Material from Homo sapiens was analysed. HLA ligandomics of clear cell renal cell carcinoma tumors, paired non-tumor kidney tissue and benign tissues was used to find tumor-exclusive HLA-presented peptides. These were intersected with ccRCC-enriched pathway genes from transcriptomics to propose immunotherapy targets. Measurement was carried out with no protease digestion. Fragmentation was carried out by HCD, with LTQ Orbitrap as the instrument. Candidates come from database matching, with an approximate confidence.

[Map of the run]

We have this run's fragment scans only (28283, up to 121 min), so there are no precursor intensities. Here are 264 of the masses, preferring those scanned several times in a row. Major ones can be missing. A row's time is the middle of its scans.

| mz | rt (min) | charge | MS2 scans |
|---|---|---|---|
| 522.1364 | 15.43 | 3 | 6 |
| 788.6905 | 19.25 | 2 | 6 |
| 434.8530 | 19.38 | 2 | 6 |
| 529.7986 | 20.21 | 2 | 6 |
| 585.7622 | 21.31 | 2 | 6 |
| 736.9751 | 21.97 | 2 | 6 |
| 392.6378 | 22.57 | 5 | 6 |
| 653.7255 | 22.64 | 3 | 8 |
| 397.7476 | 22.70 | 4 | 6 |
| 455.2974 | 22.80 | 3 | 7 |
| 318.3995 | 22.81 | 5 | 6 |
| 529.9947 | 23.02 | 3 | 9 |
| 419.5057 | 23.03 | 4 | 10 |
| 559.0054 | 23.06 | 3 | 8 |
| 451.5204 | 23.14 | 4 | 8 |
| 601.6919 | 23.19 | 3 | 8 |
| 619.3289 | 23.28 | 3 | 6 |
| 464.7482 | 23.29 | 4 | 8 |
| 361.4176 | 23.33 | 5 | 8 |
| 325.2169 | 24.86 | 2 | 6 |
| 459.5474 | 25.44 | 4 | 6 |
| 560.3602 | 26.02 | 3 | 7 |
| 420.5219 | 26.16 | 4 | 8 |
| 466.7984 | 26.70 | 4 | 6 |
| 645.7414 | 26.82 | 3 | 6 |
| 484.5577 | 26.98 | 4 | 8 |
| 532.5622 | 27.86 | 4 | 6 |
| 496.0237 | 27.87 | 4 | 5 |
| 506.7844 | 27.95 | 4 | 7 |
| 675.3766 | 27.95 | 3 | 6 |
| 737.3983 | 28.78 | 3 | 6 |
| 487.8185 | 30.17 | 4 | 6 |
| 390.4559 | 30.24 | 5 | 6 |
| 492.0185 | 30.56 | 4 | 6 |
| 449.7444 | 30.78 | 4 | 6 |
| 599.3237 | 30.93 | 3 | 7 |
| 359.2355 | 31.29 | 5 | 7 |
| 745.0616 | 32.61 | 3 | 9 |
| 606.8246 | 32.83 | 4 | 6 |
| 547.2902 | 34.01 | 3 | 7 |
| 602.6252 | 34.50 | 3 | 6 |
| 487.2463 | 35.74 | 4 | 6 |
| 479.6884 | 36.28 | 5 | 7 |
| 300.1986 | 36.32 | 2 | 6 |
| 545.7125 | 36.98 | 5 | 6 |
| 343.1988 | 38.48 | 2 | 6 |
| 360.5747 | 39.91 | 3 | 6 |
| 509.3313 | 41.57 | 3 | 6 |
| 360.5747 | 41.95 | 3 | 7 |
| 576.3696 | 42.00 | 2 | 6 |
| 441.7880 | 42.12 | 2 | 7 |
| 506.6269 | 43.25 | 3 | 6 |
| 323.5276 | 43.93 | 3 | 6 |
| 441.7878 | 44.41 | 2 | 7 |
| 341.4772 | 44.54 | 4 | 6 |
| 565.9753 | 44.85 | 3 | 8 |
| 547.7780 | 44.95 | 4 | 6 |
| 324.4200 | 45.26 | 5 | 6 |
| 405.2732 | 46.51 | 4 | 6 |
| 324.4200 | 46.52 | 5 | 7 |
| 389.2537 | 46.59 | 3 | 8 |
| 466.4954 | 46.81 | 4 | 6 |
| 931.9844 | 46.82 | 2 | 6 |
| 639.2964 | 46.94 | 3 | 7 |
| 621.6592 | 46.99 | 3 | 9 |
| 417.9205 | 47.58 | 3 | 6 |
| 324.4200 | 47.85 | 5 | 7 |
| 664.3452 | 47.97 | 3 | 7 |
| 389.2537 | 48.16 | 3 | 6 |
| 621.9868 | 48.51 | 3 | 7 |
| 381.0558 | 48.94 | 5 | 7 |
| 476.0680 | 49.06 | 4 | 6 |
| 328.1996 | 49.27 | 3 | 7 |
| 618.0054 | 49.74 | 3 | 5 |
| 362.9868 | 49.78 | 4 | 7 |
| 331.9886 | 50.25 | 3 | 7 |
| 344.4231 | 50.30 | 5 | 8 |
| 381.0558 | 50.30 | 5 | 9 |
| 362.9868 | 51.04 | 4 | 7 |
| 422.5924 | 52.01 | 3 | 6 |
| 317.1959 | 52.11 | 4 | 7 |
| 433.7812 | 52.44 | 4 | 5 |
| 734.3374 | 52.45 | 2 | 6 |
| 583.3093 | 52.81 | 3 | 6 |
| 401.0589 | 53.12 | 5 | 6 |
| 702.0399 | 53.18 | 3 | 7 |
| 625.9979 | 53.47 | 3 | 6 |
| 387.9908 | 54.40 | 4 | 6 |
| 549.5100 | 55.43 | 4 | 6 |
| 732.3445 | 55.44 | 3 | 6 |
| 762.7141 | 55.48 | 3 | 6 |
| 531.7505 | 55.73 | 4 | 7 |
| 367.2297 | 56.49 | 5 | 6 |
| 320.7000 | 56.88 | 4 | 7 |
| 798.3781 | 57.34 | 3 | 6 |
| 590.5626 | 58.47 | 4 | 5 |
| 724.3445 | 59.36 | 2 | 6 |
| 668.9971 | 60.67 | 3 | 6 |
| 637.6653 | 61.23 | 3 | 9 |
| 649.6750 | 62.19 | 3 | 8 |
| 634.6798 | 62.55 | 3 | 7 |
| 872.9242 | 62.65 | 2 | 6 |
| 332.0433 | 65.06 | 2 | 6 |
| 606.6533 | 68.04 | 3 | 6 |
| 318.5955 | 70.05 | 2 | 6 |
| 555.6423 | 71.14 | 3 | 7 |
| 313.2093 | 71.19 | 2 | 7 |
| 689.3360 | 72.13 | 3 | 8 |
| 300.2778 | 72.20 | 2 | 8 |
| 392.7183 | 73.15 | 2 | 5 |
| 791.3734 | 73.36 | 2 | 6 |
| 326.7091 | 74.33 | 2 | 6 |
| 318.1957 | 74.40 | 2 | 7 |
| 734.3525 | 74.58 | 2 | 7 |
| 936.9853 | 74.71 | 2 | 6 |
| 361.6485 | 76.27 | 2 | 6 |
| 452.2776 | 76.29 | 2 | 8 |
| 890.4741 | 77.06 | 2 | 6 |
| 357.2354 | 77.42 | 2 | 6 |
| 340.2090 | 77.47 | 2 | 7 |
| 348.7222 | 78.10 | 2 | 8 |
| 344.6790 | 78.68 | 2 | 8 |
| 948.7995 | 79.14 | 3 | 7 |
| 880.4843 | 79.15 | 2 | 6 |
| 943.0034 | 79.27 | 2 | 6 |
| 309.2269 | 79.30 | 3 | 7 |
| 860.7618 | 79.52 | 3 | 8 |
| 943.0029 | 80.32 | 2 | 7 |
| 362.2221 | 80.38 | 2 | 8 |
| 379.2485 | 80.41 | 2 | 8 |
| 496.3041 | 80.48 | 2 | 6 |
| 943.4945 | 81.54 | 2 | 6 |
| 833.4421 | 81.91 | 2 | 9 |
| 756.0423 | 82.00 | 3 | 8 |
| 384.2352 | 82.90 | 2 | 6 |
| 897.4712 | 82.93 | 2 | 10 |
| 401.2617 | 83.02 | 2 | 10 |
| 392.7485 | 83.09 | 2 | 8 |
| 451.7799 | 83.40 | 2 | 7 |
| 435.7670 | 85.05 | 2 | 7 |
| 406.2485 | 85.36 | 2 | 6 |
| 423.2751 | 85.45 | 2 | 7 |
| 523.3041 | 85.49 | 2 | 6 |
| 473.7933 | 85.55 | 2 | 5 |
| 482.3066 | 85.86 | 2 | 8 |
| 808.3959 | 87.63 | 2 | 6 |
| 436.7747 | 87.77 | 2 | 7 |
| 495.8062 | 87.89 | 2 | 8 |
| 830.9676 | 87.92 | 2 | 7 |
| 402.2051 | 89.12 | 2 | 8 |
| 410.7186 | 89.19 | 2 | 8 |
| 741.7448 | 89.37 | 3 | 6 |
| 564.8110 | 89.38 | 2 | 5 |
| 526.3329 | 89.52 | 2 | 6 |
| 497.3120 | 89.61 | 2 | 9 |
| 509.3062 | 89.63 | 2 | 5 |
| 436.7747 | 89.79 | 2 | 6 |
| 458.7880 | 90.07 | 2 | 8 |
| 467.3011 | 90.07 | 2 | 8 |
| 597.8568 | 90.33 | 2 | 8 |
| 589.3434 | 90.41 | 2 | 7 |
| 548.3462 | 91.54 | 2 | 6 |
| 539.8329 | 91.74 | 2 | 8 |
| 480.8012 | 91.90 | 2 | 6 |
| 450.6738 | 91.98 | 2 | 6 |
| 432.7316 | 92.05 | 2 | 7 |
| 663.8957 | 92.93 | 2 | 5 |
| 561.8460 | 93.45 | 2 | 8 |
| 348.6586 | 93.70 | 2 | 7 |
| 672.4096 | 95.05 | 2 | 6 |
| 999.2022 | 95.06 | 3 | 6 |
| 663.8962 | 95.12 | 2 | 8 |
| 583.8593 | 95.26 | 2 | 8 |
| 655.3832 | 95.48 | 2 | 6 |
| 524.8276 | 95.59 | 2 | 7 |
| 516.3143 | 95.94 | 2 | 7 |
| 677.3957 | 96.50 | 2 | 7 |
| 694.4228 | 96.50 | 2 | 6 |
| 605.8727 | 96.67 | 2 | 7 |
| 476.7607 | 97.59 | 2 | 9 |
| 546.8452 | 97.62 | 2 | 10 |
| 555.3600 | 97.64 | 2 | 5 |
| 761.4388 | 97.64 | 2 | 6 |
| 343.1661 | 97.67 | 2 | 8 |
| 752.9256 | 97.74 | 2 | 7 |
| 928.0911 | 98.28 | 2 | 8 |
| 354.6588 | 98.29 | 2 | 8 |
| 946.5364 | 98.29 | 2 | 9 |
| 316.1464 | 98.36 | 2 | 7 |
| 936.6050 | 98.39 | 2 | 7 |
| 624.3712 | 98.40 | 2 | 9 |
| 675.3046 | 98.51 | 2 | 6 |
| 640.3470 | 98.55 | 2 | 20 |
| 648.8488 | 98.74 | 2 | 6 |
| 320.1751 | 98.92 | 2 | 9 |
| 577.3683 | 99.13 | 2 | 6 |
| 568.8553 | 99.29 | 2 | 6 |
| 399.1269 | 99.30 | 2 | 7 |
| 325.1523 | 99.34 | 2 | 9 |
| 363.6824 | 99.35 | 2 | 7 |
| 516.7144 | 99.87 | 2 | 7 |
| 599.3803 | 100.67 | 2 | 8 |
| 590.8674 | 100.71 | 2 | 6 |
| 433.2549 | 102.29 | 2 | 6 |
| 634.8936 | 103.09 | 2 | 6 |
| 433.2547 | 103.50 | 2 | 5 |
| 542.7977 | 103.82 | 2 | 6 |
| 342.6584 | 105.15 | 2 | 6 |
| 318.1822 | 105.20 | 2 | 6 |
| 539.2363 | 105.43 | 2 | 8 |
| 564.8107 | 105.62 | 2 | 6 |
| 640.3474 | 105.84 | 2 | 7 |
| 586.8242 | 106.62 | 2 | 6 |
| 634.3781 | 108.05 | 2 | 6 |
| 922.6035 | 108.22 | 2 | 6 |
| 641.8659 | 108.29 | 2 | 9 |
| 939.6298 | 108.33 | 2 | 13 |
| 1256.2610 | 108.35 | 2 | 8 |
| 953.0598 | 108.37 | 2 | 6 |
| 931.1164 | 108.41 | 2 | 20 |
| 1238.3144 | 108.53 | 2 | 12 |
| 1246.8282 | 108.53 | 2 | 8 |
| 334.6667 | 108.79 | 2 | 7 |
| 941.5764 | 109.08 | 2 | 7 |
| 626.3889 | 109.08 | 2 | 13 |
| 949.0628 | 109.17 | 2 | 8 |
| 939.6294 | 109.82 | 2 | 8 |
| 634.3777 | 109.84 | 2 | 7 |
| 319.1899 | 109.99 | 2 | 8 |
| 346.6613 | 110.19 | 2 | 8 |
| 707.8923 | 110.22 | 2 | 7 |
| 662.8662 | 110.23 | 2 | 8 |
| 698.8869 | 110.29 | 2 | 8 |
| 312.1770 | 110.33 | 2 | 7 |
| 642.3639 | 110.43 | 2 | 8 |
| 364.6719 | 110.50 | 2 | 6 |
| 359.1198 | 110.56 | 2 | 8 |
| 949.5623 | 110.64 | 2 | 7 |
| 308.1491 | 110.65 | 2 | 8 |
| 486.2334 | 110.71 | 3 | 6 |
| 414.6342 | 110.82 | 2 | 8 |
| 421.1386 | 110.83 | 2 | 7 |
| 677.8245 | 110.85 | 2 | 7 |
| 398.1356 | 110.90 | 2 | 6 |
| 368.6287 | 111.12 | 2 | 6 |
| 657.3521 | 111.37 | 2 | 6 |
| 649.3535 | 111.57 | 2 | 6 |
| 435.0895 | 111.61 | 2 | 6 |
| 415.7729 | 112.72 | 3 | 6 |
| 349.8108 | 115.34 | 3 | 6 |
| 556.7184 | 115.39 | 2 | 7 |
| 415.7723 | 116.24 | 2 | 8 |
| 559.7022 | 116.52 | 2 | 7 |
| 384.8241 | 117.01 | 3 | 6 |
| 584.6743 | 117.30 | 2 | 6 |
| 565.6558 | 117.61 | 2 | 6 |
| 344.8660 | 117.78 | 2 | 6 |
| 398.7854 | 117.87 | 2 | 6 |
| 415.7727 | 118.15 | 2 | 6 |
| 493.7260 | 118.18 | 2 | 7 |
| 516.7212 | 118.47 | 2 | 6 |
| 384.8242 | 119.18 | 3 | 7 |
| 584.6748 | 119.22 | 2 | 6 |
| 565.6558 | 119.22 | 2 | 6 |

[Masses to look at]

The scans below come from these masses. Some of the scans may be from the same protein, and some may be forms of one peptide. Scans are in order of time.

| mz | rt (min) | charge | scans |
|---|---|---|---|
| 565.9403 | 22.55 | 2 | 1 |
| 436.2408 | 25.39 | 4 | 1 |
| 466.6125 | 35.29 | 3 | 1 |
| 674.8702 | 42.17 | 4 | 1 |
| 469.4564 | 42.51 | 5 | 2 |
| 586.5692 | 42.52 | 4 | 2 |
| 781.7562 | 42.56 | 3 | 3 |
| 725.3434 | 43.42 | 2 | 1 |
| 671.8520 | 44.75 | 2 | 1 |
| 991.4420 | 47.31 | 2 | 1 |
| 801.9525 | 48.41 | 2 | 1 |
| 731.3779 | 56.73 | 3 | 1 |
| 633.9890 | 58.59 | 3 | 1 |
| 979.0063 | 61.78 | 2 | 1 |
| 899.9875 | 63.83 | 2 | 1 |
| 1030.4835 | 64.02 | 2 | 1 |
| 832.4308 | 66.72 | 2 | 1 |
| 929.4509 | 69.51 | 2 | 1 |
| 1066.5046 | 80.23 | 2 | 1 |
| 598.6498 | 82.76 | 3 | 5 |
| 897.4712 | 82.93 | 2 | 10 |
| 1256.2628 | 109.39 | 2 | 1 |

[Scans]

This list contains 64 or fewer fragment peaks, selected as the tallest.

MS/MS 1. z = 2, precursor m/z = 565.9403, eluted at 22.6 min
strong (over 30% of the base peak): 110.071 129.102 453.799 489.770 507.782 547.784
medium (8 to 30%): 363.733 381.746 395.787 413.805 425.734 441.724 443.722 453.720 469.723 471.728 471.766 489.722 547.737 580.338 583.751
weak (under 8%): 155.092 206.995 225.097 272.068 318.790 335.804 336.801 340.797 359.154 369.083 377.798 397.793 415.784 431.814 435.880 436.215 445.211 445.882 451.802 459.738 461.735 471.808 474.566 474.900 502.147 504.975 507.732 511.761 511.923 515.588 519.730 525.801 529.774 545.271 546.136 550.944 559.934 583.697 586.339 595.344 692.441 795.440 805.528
Assignments: -
Peptide matches: no confident match

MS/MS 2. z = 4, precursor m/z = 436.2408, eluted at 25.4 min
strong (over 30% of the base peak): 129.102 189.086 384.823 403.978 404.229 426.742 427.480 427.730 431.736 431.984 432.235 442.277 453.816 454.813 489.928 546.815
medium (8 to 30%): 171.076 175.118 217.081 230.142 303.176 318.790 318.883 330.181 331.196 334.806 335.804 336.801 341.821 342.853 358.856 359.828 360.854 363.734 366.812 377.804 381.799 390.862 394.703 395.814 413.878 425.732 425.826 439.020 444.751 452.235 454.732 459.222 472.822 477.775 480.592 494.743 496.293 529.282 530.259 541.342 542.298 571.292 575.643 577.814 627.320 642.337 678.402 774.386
Assignments:
175.118 y1
230.142 y3++
303.176 y2
330.181 y5++
394.703 y6++
403.978 y13++++
404.229 y13++++ iso1
431.736 prec-H2O++++
431.984 prec-NH3++++
432.235 prec-NH3++++ iso1
459.222 y7++
477.775 b8++
480.592 b12+++
494.743 y8++
530.259 y9++
542.298 b9++
571.292 y4-NH3
577.814 b10++
642.337 b11++
Peptide matches:
1. EKLRRAAEEAERQR 99%

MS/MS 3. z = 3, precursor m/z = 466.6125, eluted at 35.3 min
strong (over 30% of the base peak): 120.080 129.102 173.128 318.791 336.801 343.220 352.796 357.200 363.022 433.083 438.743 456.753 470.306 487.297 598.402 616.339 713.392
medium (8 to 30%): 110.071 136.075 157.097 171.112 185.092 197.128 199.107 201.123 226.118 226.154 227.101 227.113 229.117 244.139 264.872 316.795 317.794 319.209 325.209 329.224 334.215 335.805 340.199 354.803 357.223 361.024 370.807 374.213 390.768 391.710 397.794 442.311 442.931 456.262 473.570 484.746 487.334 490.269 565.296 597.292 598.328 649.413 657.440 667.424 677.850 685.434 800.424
Assignments:
157.097 internal SP-CO
185.092 internal SP
199.107 internal PE-CO
227.101 internal PE
227.113 b2-NH3
244.139 b2
334.215 b6-H2O++
340.199 b3-NH3
343.220 b6++
357.200 y6++
357.223 b3
374.213 y3
391.710 y7-H2O++
442.311 a4
470.306 b4
487.297 y4
598.328 y5-H2O
598.402 b5
616.339 y5
657.440 a6
667.424 b6-H2O
685.434 b6
713.392 y6
800.424 y7
Peptide matches:
1. SRILKSPEIQRA 99%

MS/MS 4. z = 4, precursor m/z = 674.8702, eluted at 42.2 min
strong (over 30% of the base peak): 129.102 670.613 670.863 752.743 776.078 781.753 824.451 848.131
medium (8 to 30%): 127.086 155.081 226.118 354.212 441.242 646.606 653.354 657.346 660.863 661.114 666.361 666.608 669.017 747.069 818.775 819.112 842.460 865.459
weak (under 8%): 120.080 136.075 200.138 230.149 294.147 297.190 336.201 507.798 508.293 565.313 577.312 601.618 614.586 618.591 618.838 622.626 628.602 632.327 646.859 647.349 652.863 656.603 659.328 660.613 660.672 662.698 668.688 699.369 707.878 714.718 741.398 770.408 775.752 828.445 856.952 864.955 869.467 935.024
Assignments:
127.086 a2
136.075 Y immonium
155.081 b2
200.138 internal AK
226.118 b3
297.190 internal PAK
336.201 b4-H2O
354.212 b4
441.242 b5
618.591 y21++++
618.838 y21++++ iso1
660.613 y23++++
660.863 y23++++ iso1
661.114 y23++++ iso2
670.613 prec-NH3++++
670.863 prec-NH3++++ iso1
699.369 y12-NH3++
707.878 y12++
752.743 y19+++
781.753 y20+++
824.451 y21+++
828.445 y14++
848.131 y22+++
869.467 y15-NH3++
Peptide matches:
1. GPAKSPYQLVLQHSRLRGRQHGPN 90%

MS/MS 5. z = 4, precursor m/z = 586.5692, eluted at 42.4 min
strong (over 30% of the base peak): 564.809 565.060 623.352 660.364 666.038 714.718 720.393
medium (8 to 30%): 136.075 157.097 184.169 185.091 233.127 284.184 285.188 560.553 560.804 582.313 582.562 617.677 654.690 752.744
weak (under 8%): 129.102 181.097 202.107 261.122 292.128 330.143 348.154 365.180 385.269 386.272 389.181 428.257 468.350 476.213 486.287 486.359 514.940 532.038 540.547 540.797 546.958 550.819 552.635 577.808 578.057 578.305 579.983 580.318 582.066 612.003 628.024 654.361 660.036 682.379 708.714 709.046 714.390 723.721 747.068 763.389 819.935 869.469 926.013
Assignments:
136.075 Y immonium
157.097 a2
185.091 b2
233.127 internal PY-CO
261.122 internal PY
292.128 internal YQ
330.143 b3-H2O
348.154 b3
389.181 internal PYQ
476.213 b4
514.940 y13+++
540.547 y18++++
540.797 y18++++ iso1
552.635 y14+++
564.809 y19++++
565.060 y19++++ iso1
582.066 prec-H2O++++
582.313 prec-NH3++++
582.562 prec-NH3++++ iso1
623.352 y16+++
666.038 y17+++
720.393 y18+++
752.744 y19+++
763.389 y13-NH3++
819.935 y14-NH3++
869.469 y15-NH3++
926.013 y16-NH3++
Peptide matches:
1. SPYQLVLQHSRLRGRQHGPN 90%

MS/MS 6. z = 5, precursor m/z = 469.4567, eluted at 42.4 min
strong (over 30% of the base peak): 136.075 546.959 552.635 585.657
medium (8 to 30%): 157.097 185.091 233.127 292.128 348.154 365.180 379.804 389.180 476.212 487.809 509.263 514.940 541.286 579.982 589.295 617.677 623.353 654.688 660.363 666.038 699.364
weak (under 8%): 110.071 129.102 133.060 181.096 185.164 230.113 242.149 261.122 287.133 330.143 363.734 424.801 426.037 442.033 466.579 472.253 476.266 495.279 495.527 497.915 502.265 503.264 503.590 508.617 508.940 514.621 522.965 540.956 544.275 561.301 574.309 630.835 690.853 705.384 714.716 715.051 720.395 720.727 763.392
The same neutral mass as scan 5, in a different charge state and at about the same time. Shared peaks include that scan's b2, b3, b4, y13+++, y14+++, y16+++, y17+++ and y18+++.
Assignments:
110.071 H immonium
133.060 y1
136.075 Y immonium
157.097 a2
185.091 b2
230.113 y2
233.127 internal PY-CO
242.149 internal QL
261.122 internal PY
287.133 y3
292.128 internal YQ
330.143 b3-H2O
348.154 b3
389.180 internal PYQ
472.253 y12+++
476.212 b4
502.265 internal PYQL
509.263 y9-NH3++
514.940 y13+++
552.635 y14+++
561.301 a5
585.657 y15+++
589.295 b5
623.353 y16+++
630.835 y11-NH3++
666.038 y17+++
699.364 y12-NH3++
705.384 b18+++
720.395 y18+++
720.727 y18+++ iso1
763.392 y13-NH3++
Peptide matches:
1. SPYQLVLQHSRLRGRQHGPN 99%

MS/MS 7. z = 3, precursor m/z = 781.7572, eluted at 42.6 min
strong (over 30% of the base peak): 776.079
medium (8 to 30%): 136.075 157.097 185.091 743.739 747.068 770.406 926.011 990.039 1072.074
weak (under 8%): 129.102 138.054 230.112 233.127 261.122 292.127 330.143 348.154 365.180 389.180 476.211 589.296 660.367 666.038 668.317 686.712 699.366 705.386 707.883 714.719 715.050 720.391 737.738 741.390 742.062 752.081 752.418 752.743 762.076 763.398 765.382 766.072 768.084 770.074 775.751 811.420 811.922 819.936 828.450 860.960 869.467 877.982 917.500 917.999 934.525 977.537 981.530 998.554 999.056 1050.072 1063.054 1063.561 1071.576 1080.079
The same neutral mass as scan 5, at another charge and at about the same time. Shared peaks include that scan's b2, b3, b4, y17+++, y18+++ and y19+++.
Assignments:
136.075 Y immonium
157.097 a2
185.091 b2
230.112 y2
233.127 internal PY-CO
261.122 internal PY
292.127 internal YQ
330.143 b3-H2O
348.154 b3
389.180 internal PYQ
476.211 b4
589.296 b5
666.038 y17+++
699.366 y12-NH3++
707.883 y12++
720.391 y18+++
752.743 y19+++
763.398 y13-NH3++
775.751 prec-H2O+++
776.079 prec-NH3+++
819.936 y14-NH3++
828.450 y14++
869.467 y15-NH3++
877.982 y15++
926.011 y16-NH3++
934.525 y16++
990.039 y17-NH3++
998.554 y17++
999.056 y17++ iso1
1071.576 y18-NH3++
1072.074 y18-NH3++ iso1
1080.079 y18++
Peptide matches:
1. SPYQLVLQHSRLRGRQHGPN 90%

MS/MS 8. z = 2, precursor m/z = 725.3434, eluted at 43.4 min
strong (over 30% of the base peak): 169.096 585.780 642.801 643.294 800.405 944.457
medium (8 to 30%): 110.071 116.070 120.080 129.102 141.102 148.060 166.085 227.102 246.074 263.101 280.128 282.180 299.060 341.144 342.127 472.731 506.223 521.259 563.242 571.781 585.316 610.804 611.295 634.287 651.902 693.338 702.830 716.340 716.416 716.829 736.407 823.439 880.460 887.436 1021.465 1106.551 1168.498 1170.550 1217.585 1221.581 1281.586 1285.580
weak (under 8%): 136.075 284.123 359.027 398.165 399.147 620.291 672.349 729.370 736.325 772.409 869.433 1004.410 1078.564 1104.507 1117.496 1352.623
Assignments:
120.080 F immonium
141.102 a2
166.085 y1
169.096 b2
227.102 internal PE
263.101 y2-NH3
280.128 y2
282.180 b3
284.123 internal GPE
341.144 internal PEN
398.165 internal GPEN
472.731 b10++
506.223 y4
521.259 b11++
563.242 y5
585.316 b5
585.780 b12++
634.287 b13-NH3++
642.801 b13++
672.349 b6
693.338 prec-CH4SO++
716.340 prec-H2O++
716.829 prec-NH3++
729.370 b7
736.407 b8-CH4SO
772.409 a8
800.405 b8
823.439 b9-CH4SO
869.433 b9-H2O
880.460 b10-CH4SO
887.436 b9
944.457 b10
1021.465 y10
1104.507 y11-CH4SO
1106.551 b12-CH4SO
1168.498 y11
1170.550 b12
1217.585 y12-CH4SO
1281.586 y12
1352.623 y13
Peptide matches:
1. PAIM[Oxidation]RSGASGPENF 99%

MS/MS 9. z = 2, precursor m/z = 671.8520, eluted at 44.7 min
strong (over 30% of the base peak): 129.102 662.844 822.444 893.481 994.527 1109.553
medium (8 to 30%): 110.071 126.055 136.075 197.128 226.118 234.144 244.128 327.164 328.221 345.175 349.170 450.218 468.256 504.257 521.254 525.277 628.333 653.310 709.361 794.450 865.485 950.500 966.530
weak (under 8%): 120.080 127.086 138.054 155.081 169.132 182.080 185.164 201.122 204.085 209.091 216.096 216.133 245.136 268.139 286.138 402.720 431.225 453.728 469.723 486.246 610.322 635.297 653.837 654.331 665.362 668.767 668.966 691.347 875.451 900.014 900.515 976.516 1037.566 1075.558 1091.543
Assignments:
127.086 internal GP-CO
155.081 internal GP
201.122 internal SL
216.133 y2-H2O
234.144 y2
244.128 internal DK
268.139 b2
327.164 internal TDK-H2O
345.175 internal TDK
349.170 y3
402.720 b8-H2O++
450.218 y4
468.256 b4
521.254 y5
525.277 b5
610.322 b12-H2O++
662.844 prec-H2O++
691.347 b7-H2O
709.361 b7
794.450 a8
822.444 b8
865.485 a9
875.451 y9
893.481 b9
966.530 a10
976.516 b10-H2O
994.527 b10
1075.558 y11
1091.543 b11-H2O
1109.553 b11
Peptide matches:
1. [Gln->pyro-Glu]-QRSLGPSLATDKS 99%

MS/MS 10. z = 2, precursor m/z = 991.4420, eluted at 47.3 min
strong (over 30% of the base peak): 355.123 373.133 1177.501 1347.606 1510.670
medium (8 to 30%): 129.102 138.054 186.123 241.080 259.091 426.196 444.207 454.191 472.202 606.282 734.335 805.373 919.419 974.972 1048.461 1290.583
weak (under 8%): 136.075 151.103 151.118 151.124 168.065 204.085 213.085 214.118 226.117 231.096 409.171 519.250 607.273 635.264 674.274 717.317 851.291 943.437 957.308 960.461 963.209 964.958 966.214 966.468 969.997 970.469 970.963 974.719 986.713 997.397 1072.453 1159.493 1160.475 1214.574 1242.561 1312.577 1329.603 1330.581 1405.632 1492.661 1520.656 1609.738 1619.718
Assignments:
136.075 Y immonium
186.123 internal NV-CO
214.118 internal NV
231.096 a2
241.080 b2-H2O
259.091 b2
355.123 b3-H2O
373.133 b3
444.207 a4
454.191 b4-H2O
472.202 b4
519.250 y4
606.282 y5
607.273 a5
635.264 b5
674.274 b6-H2O
717.317 y6-NH3
734.335 y6
805.373 b7
919.419 y8
1048.461 y9
1159.493 b10-H2O
1160.475 b10-NH3
1177.501 b10
1290.583 y11
1329.603 y12-H2O
1330.581 y12-NH3
1347.606 y12
1492.661 y13-H2O
1510.670 y13
1609.738 y14
1619.718 b14
Peptide matches:
1. EENVYGLEENAQSRQES 99%

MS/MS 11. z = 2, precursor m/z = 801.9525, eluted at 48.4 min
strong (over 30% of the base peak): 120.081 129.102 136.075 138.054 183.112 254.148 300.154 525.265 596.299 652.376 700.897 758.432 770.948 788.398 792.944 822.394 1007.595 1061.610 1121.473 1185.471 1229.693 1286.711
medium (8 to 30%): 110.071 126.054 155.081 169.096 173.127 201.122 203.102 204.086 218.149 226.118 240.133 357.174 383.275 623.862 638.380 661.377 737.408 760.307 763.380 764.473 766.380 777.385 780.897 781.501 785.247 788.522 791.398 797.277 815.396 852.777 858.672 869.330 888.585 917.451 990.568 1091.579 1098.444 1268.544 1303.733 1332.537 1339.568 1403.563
Assignments:
203.102 y2
226.118 internal PAG
240.133 internal APA
300.154 y3
357.174 y4
383.275 b3
525.265 y6
596.299 y7
623.862 b11++
652.376 b12++
700.897 b13++
764.473 b6-NH3
781.501 b6
792.944 prec-H2O++
822.394 y9
990.568 b8-NH3
1007.595 b8
1061.610 b9-NH3
1091.579 y11
1229.693 b11-NH3
1286.711 b12-NH3
1303.733 b12
Peptide matches:
1. IIRERIPEAPAGPPS 99%

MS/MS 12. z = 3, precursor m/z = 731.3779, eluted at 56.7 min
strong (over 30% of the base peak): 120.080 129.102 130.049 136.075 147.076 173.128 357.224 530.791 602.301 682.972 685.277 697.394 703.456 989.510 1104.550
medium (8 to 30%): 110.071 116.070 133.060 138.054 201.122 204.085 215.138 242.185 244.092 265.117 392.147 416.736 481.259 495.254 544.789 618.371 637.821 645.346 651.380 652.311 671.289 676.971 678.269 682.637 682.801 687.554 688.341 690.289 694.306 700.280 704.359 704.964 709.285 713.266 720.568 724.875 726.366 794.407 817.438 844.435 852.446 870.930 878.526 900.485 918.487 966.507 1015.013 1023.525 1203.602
Assignments:
120.080 F immonium
136.075 Y immonium
173.128 a2
201.122 b2
697.394 b7
900.485 y8-H2O
918.487 y8
989.510 b9
1104.550 b10
1203.602 b11
Peptide matches:
1. LSATLPNYEDVATFLRVDPA 40%

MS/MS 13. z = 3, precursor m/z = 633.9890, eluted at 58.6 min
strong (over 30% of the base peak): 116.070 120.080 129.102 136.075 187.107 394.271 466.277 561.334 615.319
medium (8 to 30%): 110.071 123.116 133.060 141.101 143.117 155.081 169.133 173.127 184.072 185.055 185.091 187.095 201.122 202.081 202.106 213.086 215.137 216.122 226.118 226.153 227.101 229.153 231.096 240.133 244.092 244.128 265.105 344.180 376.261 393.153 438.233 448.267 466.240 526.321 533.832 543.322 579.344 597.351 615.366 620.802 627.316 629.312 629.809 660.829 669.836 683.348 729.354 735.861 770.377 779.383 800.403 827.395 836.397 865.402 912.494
Assignments:
110.071 H immonium
116.070 y1
136.075 Y immonium
229.153 y2
240.133 b2-H2O
629.312 b10++
629.809 b10++ iso1
669.836 b11-H2O++
735.861 b12++
770.377 b13-H2O++
779.383 b13++
827.395 b14-H2O++
836.397 b14++
912.494 b7
Peptide matches:
1. EKHQLYIDETVNSNIP 90%

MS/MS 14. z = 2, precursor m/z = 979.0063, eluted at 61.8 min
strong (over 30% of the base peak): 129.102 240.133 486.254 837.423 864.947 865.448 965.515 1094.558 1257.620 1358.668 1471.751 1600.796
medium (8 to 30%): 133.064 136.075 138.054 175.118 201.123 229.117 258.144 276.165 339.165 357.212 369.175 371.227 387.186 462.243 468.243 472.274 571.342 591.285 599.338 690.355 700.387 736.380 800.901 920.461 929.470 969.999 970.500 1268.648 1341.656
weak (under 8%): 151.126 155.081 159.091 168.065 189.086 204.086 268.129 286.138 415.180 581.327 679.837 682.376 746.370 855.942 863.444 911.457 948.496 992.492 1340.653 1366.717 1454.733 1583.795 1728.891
Assignments:
136.075 Y immonium
159.091 W immonium
175.118 y1
201.123 a2
229.117 b2
240.133 internal EK-H2O
258.144 internal EK
276.165 y2
357.212 b3
369.175 internal EKE-H2O
371.227 internal KEL
387.186 internal EKE
462.243 y3
468.243 b4-H2O
472.274 internal KELT
486.254 b4
571.342 a5
581.327 b5-H2O
591.285 y4
599.338 b5
679.837 y10++
682.376 b6-H2O
690.355 y5
700.387 b6
736.380 y11++
800.901 y12++
837.423 y6
855.942 y13-H2O++
863.444 b7
864.947 y13++
865.448 y13++ iso1
920.461 y14-H2O++
929.470 y14++
948.496 y7-NH3
965.515 y7
969.999 prec-H2O++
992.492 b8
1094.558 y8
1257.620 y9
1340.653 y10-H2O
1341.656 y10-H2O iso1
1358.668 y10
1366.717 b11
1454.733 y11-NH3
1471.751 y11
1600.796 y12
1728.891 y13
Peptide matches:
1. VEKELTYEKFVEWTR 99%

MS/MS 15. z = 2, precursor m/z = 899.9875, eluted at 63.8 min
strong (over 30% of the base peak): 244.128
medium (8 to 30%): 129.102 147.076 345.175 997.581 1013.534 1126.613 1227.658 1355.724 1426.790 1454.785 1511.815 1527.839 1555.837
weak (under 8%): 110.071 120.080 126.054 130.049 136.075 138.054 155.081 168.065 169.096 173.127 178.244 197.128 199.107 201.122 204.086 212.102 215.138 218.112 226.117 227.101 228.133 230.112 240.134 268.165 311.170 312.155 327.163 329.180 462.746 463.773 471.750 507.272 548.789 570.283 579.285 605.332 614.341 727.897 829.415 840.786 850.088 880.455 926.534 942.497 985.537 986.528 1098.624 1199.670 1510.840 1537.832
Assignments:
130.049 y1-NH3
147.076 y1
173.127 a2
197.128 internal TL-H2O
199.107 internal TP
201.122 b2
212.102 internal TQ-H2O
215.138 internal TL
226.117 y2-H2O
227.101 y2-NH3
228.133 internal QV
230.112 internal TQ
244.128 y2
311.170 b3-H2O
312.155 b3-NH3
327.163 y3-H2O
329.180 b3
345.175 y3
462.746 b9-H2O++
471.750 b9++
507.272 b10++
605.332 b12-H2O++
614.341 b12++
727.897 b14++
829.415 b8
942.497 b9
985.537 a10
1013.534 b10
1098.624 a11
1126.613 b11
1199.670 y12
1227.658 b12
1355.724 b13
1426.790 a14
1454.785 b14
1527.839 a15
1537.832 b15-H2O
1555.837 b15
Peptide matches:
1. SLQDRGATLALTQVTPQ 99%

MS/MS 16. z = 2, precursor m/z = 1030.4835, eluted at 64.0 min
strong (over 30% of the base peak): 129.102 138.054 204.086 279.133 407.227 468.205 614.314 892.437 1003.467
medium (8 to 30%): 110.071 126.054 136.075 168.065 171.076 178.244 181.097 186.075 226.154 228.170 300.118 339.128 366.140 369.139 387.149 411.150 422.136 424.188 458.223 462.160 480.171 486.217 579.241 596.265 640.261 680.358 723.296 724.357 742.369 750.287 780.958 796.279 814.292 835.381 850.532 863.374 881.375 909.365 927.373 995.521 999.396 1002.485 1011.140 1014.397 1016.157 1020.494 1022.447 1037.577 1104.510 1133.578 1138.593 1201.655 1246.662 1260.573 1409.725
Assignments:
136.075 Y immonium
279.133 y2
300.118 internal PDS
387.149 internal PDSS
407.227 y3
424.188 internal M[Oxidation]YL
486.217 internal PDSSV
614.314 internal PDSSVK
680.358 y6
750.287 b7-CH4SO
796.279 b7-H2O
814.292 b7
863.374 b8-CH4SO
892.437 y8
909.365 b8-H2O
927.373 b8
1002.485 y9-H2O
1003.467 y9-NH3
1020.494 y9
1022.447 b9-H2O
1104.510 b10-CH4SO
1133.578 y10
1246.662 y11
1409.725 y12
Peptide matches:
1. GETSEM[Oxidation]YLIQPDSSVKPY 90%

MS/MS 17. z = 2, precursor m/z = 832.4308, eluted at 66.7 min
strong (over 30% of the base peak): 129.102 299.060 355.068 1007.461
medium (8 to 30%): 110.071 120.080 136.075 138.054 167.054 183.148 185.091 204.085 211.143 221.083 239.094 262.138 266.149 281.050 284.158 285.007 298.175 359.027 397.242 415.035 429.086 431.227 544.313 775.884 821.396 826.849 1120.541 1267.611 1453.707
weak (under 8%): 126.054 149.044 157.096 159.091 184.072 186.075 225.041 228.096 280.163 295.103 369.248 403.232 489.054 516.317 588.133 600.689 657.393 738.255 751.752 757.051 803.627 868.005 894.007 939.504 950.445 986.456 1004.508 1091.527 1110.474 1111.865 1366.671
Assignments:
120.080 F immonium
183.148 a2
211.143 b2
262.138 y2
266.149 internal PSV-H2O
280.163 b3-H2O
284.158 internal PSV
298.175 b3
369.248 a4
397.242 b4
431.227 internal PSVF
516.317 a5
544.313 b5
657.393 b6
775.884 y15++
821.396 y8
950.445 y9
1007.461 y10
1120.541 y11
1267.611 y12
1366.671 y13
1453.707 y14
Peptide matches:
1. IPSVFIGESSANSLKD 99%

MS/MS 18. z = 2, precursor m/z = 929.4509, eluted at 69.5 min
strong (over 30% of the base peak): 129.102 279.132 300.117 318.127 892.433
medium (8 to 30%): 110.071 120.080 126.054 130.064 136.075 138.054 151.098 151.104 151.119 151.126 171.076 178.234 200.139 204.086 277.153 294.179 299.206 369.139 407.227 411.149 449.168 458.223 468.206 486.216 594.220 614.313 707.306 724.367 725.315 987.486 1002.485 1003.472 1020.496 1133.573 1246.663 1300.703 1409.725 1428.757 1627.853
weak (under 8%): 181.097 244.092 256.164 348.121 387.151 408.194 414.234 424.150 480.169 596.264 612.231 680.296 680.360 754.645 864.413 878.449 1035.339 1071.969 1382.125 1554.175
Compared with scan 16, this peptide measures about 202.07 Da lighter. The peaks in common include scan 16's y2, y3, y6, y8, y9, y10, y11 and y12. Shifted by that mass: that scan's b7 to 612.231 (b5 here), b8 to 725.315 (b6 here).
Assignments:
136.075 Y immonium
171.076 b2-H2O
279.132 y2
300.117 b3-H2O
318.127 b3
348.121 internal SEM
387.151 internal PDSS
407.227 y3
408.194 internal MYL
424.150 internal EMY
449.168 b4
486.216 internal PDSSV
594.220 b5-H2O
612.231 b5
614.313 internal PDSSVK
680.360 y6
707.306 b6-H2O
725.315 b6
892.433 y8
1002.485 y9-H2O
1003.472 y9-NH3
1020.496 y9
1133.573 y10
1246.663 y11
1409.725 y12
Peptide matches:
1. TSEMYLIQPDSSVKPY 99%

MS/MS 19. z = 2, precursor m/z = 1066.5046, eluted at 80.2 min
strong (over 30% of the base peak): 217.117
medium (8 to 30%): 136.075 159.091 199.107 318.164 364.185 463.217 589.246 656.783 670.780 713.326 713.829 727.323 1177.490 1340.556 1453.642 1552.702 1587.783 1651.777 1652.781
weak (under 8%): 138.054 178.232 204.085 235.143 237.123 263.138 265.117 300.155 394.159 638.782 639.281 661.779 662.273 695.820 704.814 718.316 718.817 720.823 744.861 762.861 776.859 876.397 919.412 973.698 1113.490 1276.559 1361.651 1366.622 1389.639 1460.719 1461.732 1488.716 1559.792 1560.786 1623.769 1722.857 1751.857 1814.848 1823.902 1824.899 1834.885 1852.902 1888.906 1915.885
Assignments:
136.075 Y immonium
159.091 W immonium
199.107 y2-H2O
217.117 y2
235.143 internal VY-CO
237.123 internal YT-CO
263.138 internal VY
265.117 internal YT
300.155 y3-H2O
318.164 y3
364.185 internal VYT
394.159 internal TEY
463.217 y4-H2O
589.246 b9++
661.779 b10-H2O++
662.273 b10-NH3++
670.780 b10++
718.316 b11-H2O++
718.817 b11-NH3++
727.323 b11++
776.859 b12++
1113.490 b9-CH4SO
1177.490 b9
1276.559 b10-CH4SO
1340.556 b10
1389.639 b11-CH4SO
1453.642 b11
1488.716 b12-CH4SO
1552.702 b12
1587.783 y13
1623.769 a13
1651.777 b13
1652.781 b13 iso1
1814.848 b14
1915.885 b15
Peptide matches:
1. WDNEM[Oxidation]RVTEYLVVYTPT 99%

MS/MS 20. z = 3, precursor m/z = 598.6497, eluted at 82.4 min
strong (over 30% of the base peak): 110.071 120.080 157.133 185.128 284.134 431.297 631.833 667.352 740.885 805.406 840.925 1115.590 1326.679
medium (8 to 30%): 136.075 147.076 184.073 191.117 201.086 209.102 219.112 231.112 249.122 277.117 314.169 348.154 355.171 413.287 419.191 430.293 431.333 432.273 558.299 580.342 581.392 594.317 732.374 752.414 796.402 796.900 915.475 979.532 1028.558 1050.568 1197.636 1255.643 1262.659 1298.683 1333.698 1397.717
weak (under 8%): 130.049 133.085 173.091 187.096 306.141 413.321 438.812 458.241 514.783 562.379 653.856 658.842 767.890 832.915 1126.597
Assignments:
110.071 H immonium
120.080 F immonium
130.049 y1-NH3
136.075 Y immonium
147.076 y1
157.133 a2
173.091 internal AE-CO
185.128 b2
191.117 internal FA-CO
201.086 internal AE
209.102 internal AH
219.112 internal FA
249.122 internal EF-CO
277.117 internal EF
284.134 y2
306.141 internal AFS
314.169 b3
348.154 internal AEF
355.171 y3
419.191 internal AEFA
458.241 y7++
514.783 y8++
558.299 y9++
631.833 y10++
658.842 y11-NH3++
667.352 y11++
732.374 y12-NH3++
740.885 y12++
752.414 y6
796.402 y13-H2O++
796.900 y13-NH3++
805.406 y13++
840.925 y14++
915.475 y7
1028.558 y8
1115.590 y9
1262.659 y10
1298.683 a11
1326.679 b11
1333.698 y11
Peptide matches:
1. LAEFAFSLYRQLAHQ 99%

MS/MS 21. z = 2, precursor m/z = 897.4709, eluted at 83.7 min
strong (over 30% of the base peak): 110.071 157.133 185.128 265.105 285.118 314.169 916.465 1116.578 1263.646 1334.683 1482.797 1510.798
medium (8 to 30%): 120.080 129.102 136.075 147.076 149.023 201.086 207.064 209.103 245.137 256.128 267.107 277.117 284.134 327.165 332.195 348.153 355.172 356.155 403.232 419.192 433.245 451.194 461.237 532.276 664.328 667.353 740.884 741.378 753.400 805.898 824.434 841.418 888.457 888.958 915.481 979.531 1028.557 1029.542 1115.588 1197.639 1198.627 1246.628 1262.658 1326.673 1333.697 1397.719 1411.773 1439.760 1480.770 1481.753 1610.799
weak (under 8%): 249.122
The same neutral mass as scan 20, at another charge. Recurring here: that scan's y3, y7, y8, y9, y10, y11, y11++ and y12++.
Assignments:
110.071 H immonium
120.080 F immonium
136.075 Y immonium
147.076 y1
157.133 a2
185.128 b2
201.086 internal AE
209.103 internal AH
249.122 internal EF-CO
267.107 y2-NH3
277.117 internal EF
284.134 y2
314.169 b3
348.153 internal AEF
355.172 y3
419.192 internal AEFA
433.245 a4
461.237 b4
532.276 b5
667.353 y11++
740.884 y12++
824.434 b14++
888.457 prec-H2O++
888.958 prec-NH3++
915.481 y7
1028.557 y8
1115.588 y9
1198.627 b10
1262.658 y10
1326.673 b11
1333.697 y11
1411.773 a12
1439.760 b12
1480.770 y12
1482.797 a13
1510.798 b13
Peptide matches:
1. LAEFAFSLYRQLAHQ 99%

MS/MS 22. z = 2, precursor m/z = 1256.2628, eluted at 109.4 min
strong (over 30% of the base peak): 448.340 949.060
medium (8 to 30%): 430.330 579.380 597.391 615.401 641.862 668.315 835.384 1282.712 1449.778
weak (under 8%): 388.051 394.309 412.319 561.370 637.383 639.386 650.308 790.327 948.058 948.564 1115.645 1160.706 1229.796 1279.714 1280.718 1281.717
Assignments: -
Peptide matches: no peptide assigned

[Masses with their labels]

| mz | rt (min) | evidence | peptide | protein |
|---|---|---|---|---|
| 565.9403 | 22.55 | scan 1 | no label | - |
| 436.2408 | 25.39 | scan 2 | EKLRRAAEEAERQR | HGS |
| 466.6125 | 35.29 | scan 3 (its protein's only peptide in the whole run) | SRILKSPEIQRA | RPL4 (rests on one peptide) |
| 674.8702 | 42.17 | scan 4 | GPAKSPYQLVLQHSRLRGRQHGPN | TGFBI |
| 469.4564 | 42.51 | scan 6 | SPYQLVLQHSRLRGRQHGPN | TGFBI |
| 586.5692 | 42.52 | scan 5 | SPYQLVLQHSRLRGRQHGPN | TGFBI |
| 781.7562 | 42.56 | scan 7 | SPYQLVLQHSRLRGRQHGPN | TGFBI |
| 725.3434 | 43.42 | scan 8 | PAIM[Oxidation]RSGASGPENF | TLN1 |
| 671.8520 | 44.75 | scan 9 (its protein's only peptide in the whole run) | [Gln->pyro-Glu]-QRSLGPSLATDKS | TMX1 (rests on one peptide) |
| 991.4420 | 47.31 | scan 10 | EENVYGLEENAQSRQES | GIMAP1 |
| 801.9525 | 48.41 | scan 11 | IIRERIPEAPAGPPS | TLN1 |
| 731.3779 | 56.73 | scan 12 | LSATLPNYEDVATFLRVDPA (only a guess) | SNRNP200, if the peptide is right |
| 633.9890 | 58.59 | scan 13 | EKHQLYIDETVNSNIP | FGB |
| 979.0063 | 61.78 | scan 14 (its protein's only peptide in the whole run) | VEKELTYEKFVEWTR | SERPINB6 (rests on one peptide) |
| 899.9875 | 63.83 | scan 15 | SLQDRGATLALTQVTPQ | MCAM |
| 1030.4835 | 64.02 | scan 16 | GETSEM[Oxidation]YLIQPDSSVKPY | FGB |
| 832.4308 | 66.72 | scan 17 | IPSVFIGESSANSLKD | RNF13 |
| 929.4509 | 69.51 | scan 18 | TSEMYLIQPDSSVKPY | FGB |
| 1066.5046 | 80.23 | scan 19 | WDNEM[Oxidation]RVTEYLVVYTPT | TNC |
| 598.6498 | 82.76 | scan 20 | LAEFAFSLYRQLAHQ | SERPINA1 |
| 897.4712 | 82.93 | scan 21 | LAEFAFSLYRQLAHQ | SERPINA1 |
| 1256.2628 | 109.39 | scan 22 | no label | - |

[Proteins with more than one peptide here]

- Scans 4, 5, 6 and 7: 2 peptides of Transforming growth factor-beta-induced protein ig-h3 (TGFBI, Q15582). These scans cover residues 24-47 of its 683 residues.
- Scans 8 and 11: 2 peptides of Talin-1 (TLN1, Q9Y490). These scans cover residues 31-45 and 450-463 of its 2541 residues.
- Scans 13, 16 and 18: 3 peptides of Fibrinogen beta chain (FGB, P02675). These scans cover residues 177-192 and 249-266 of its 491 residues.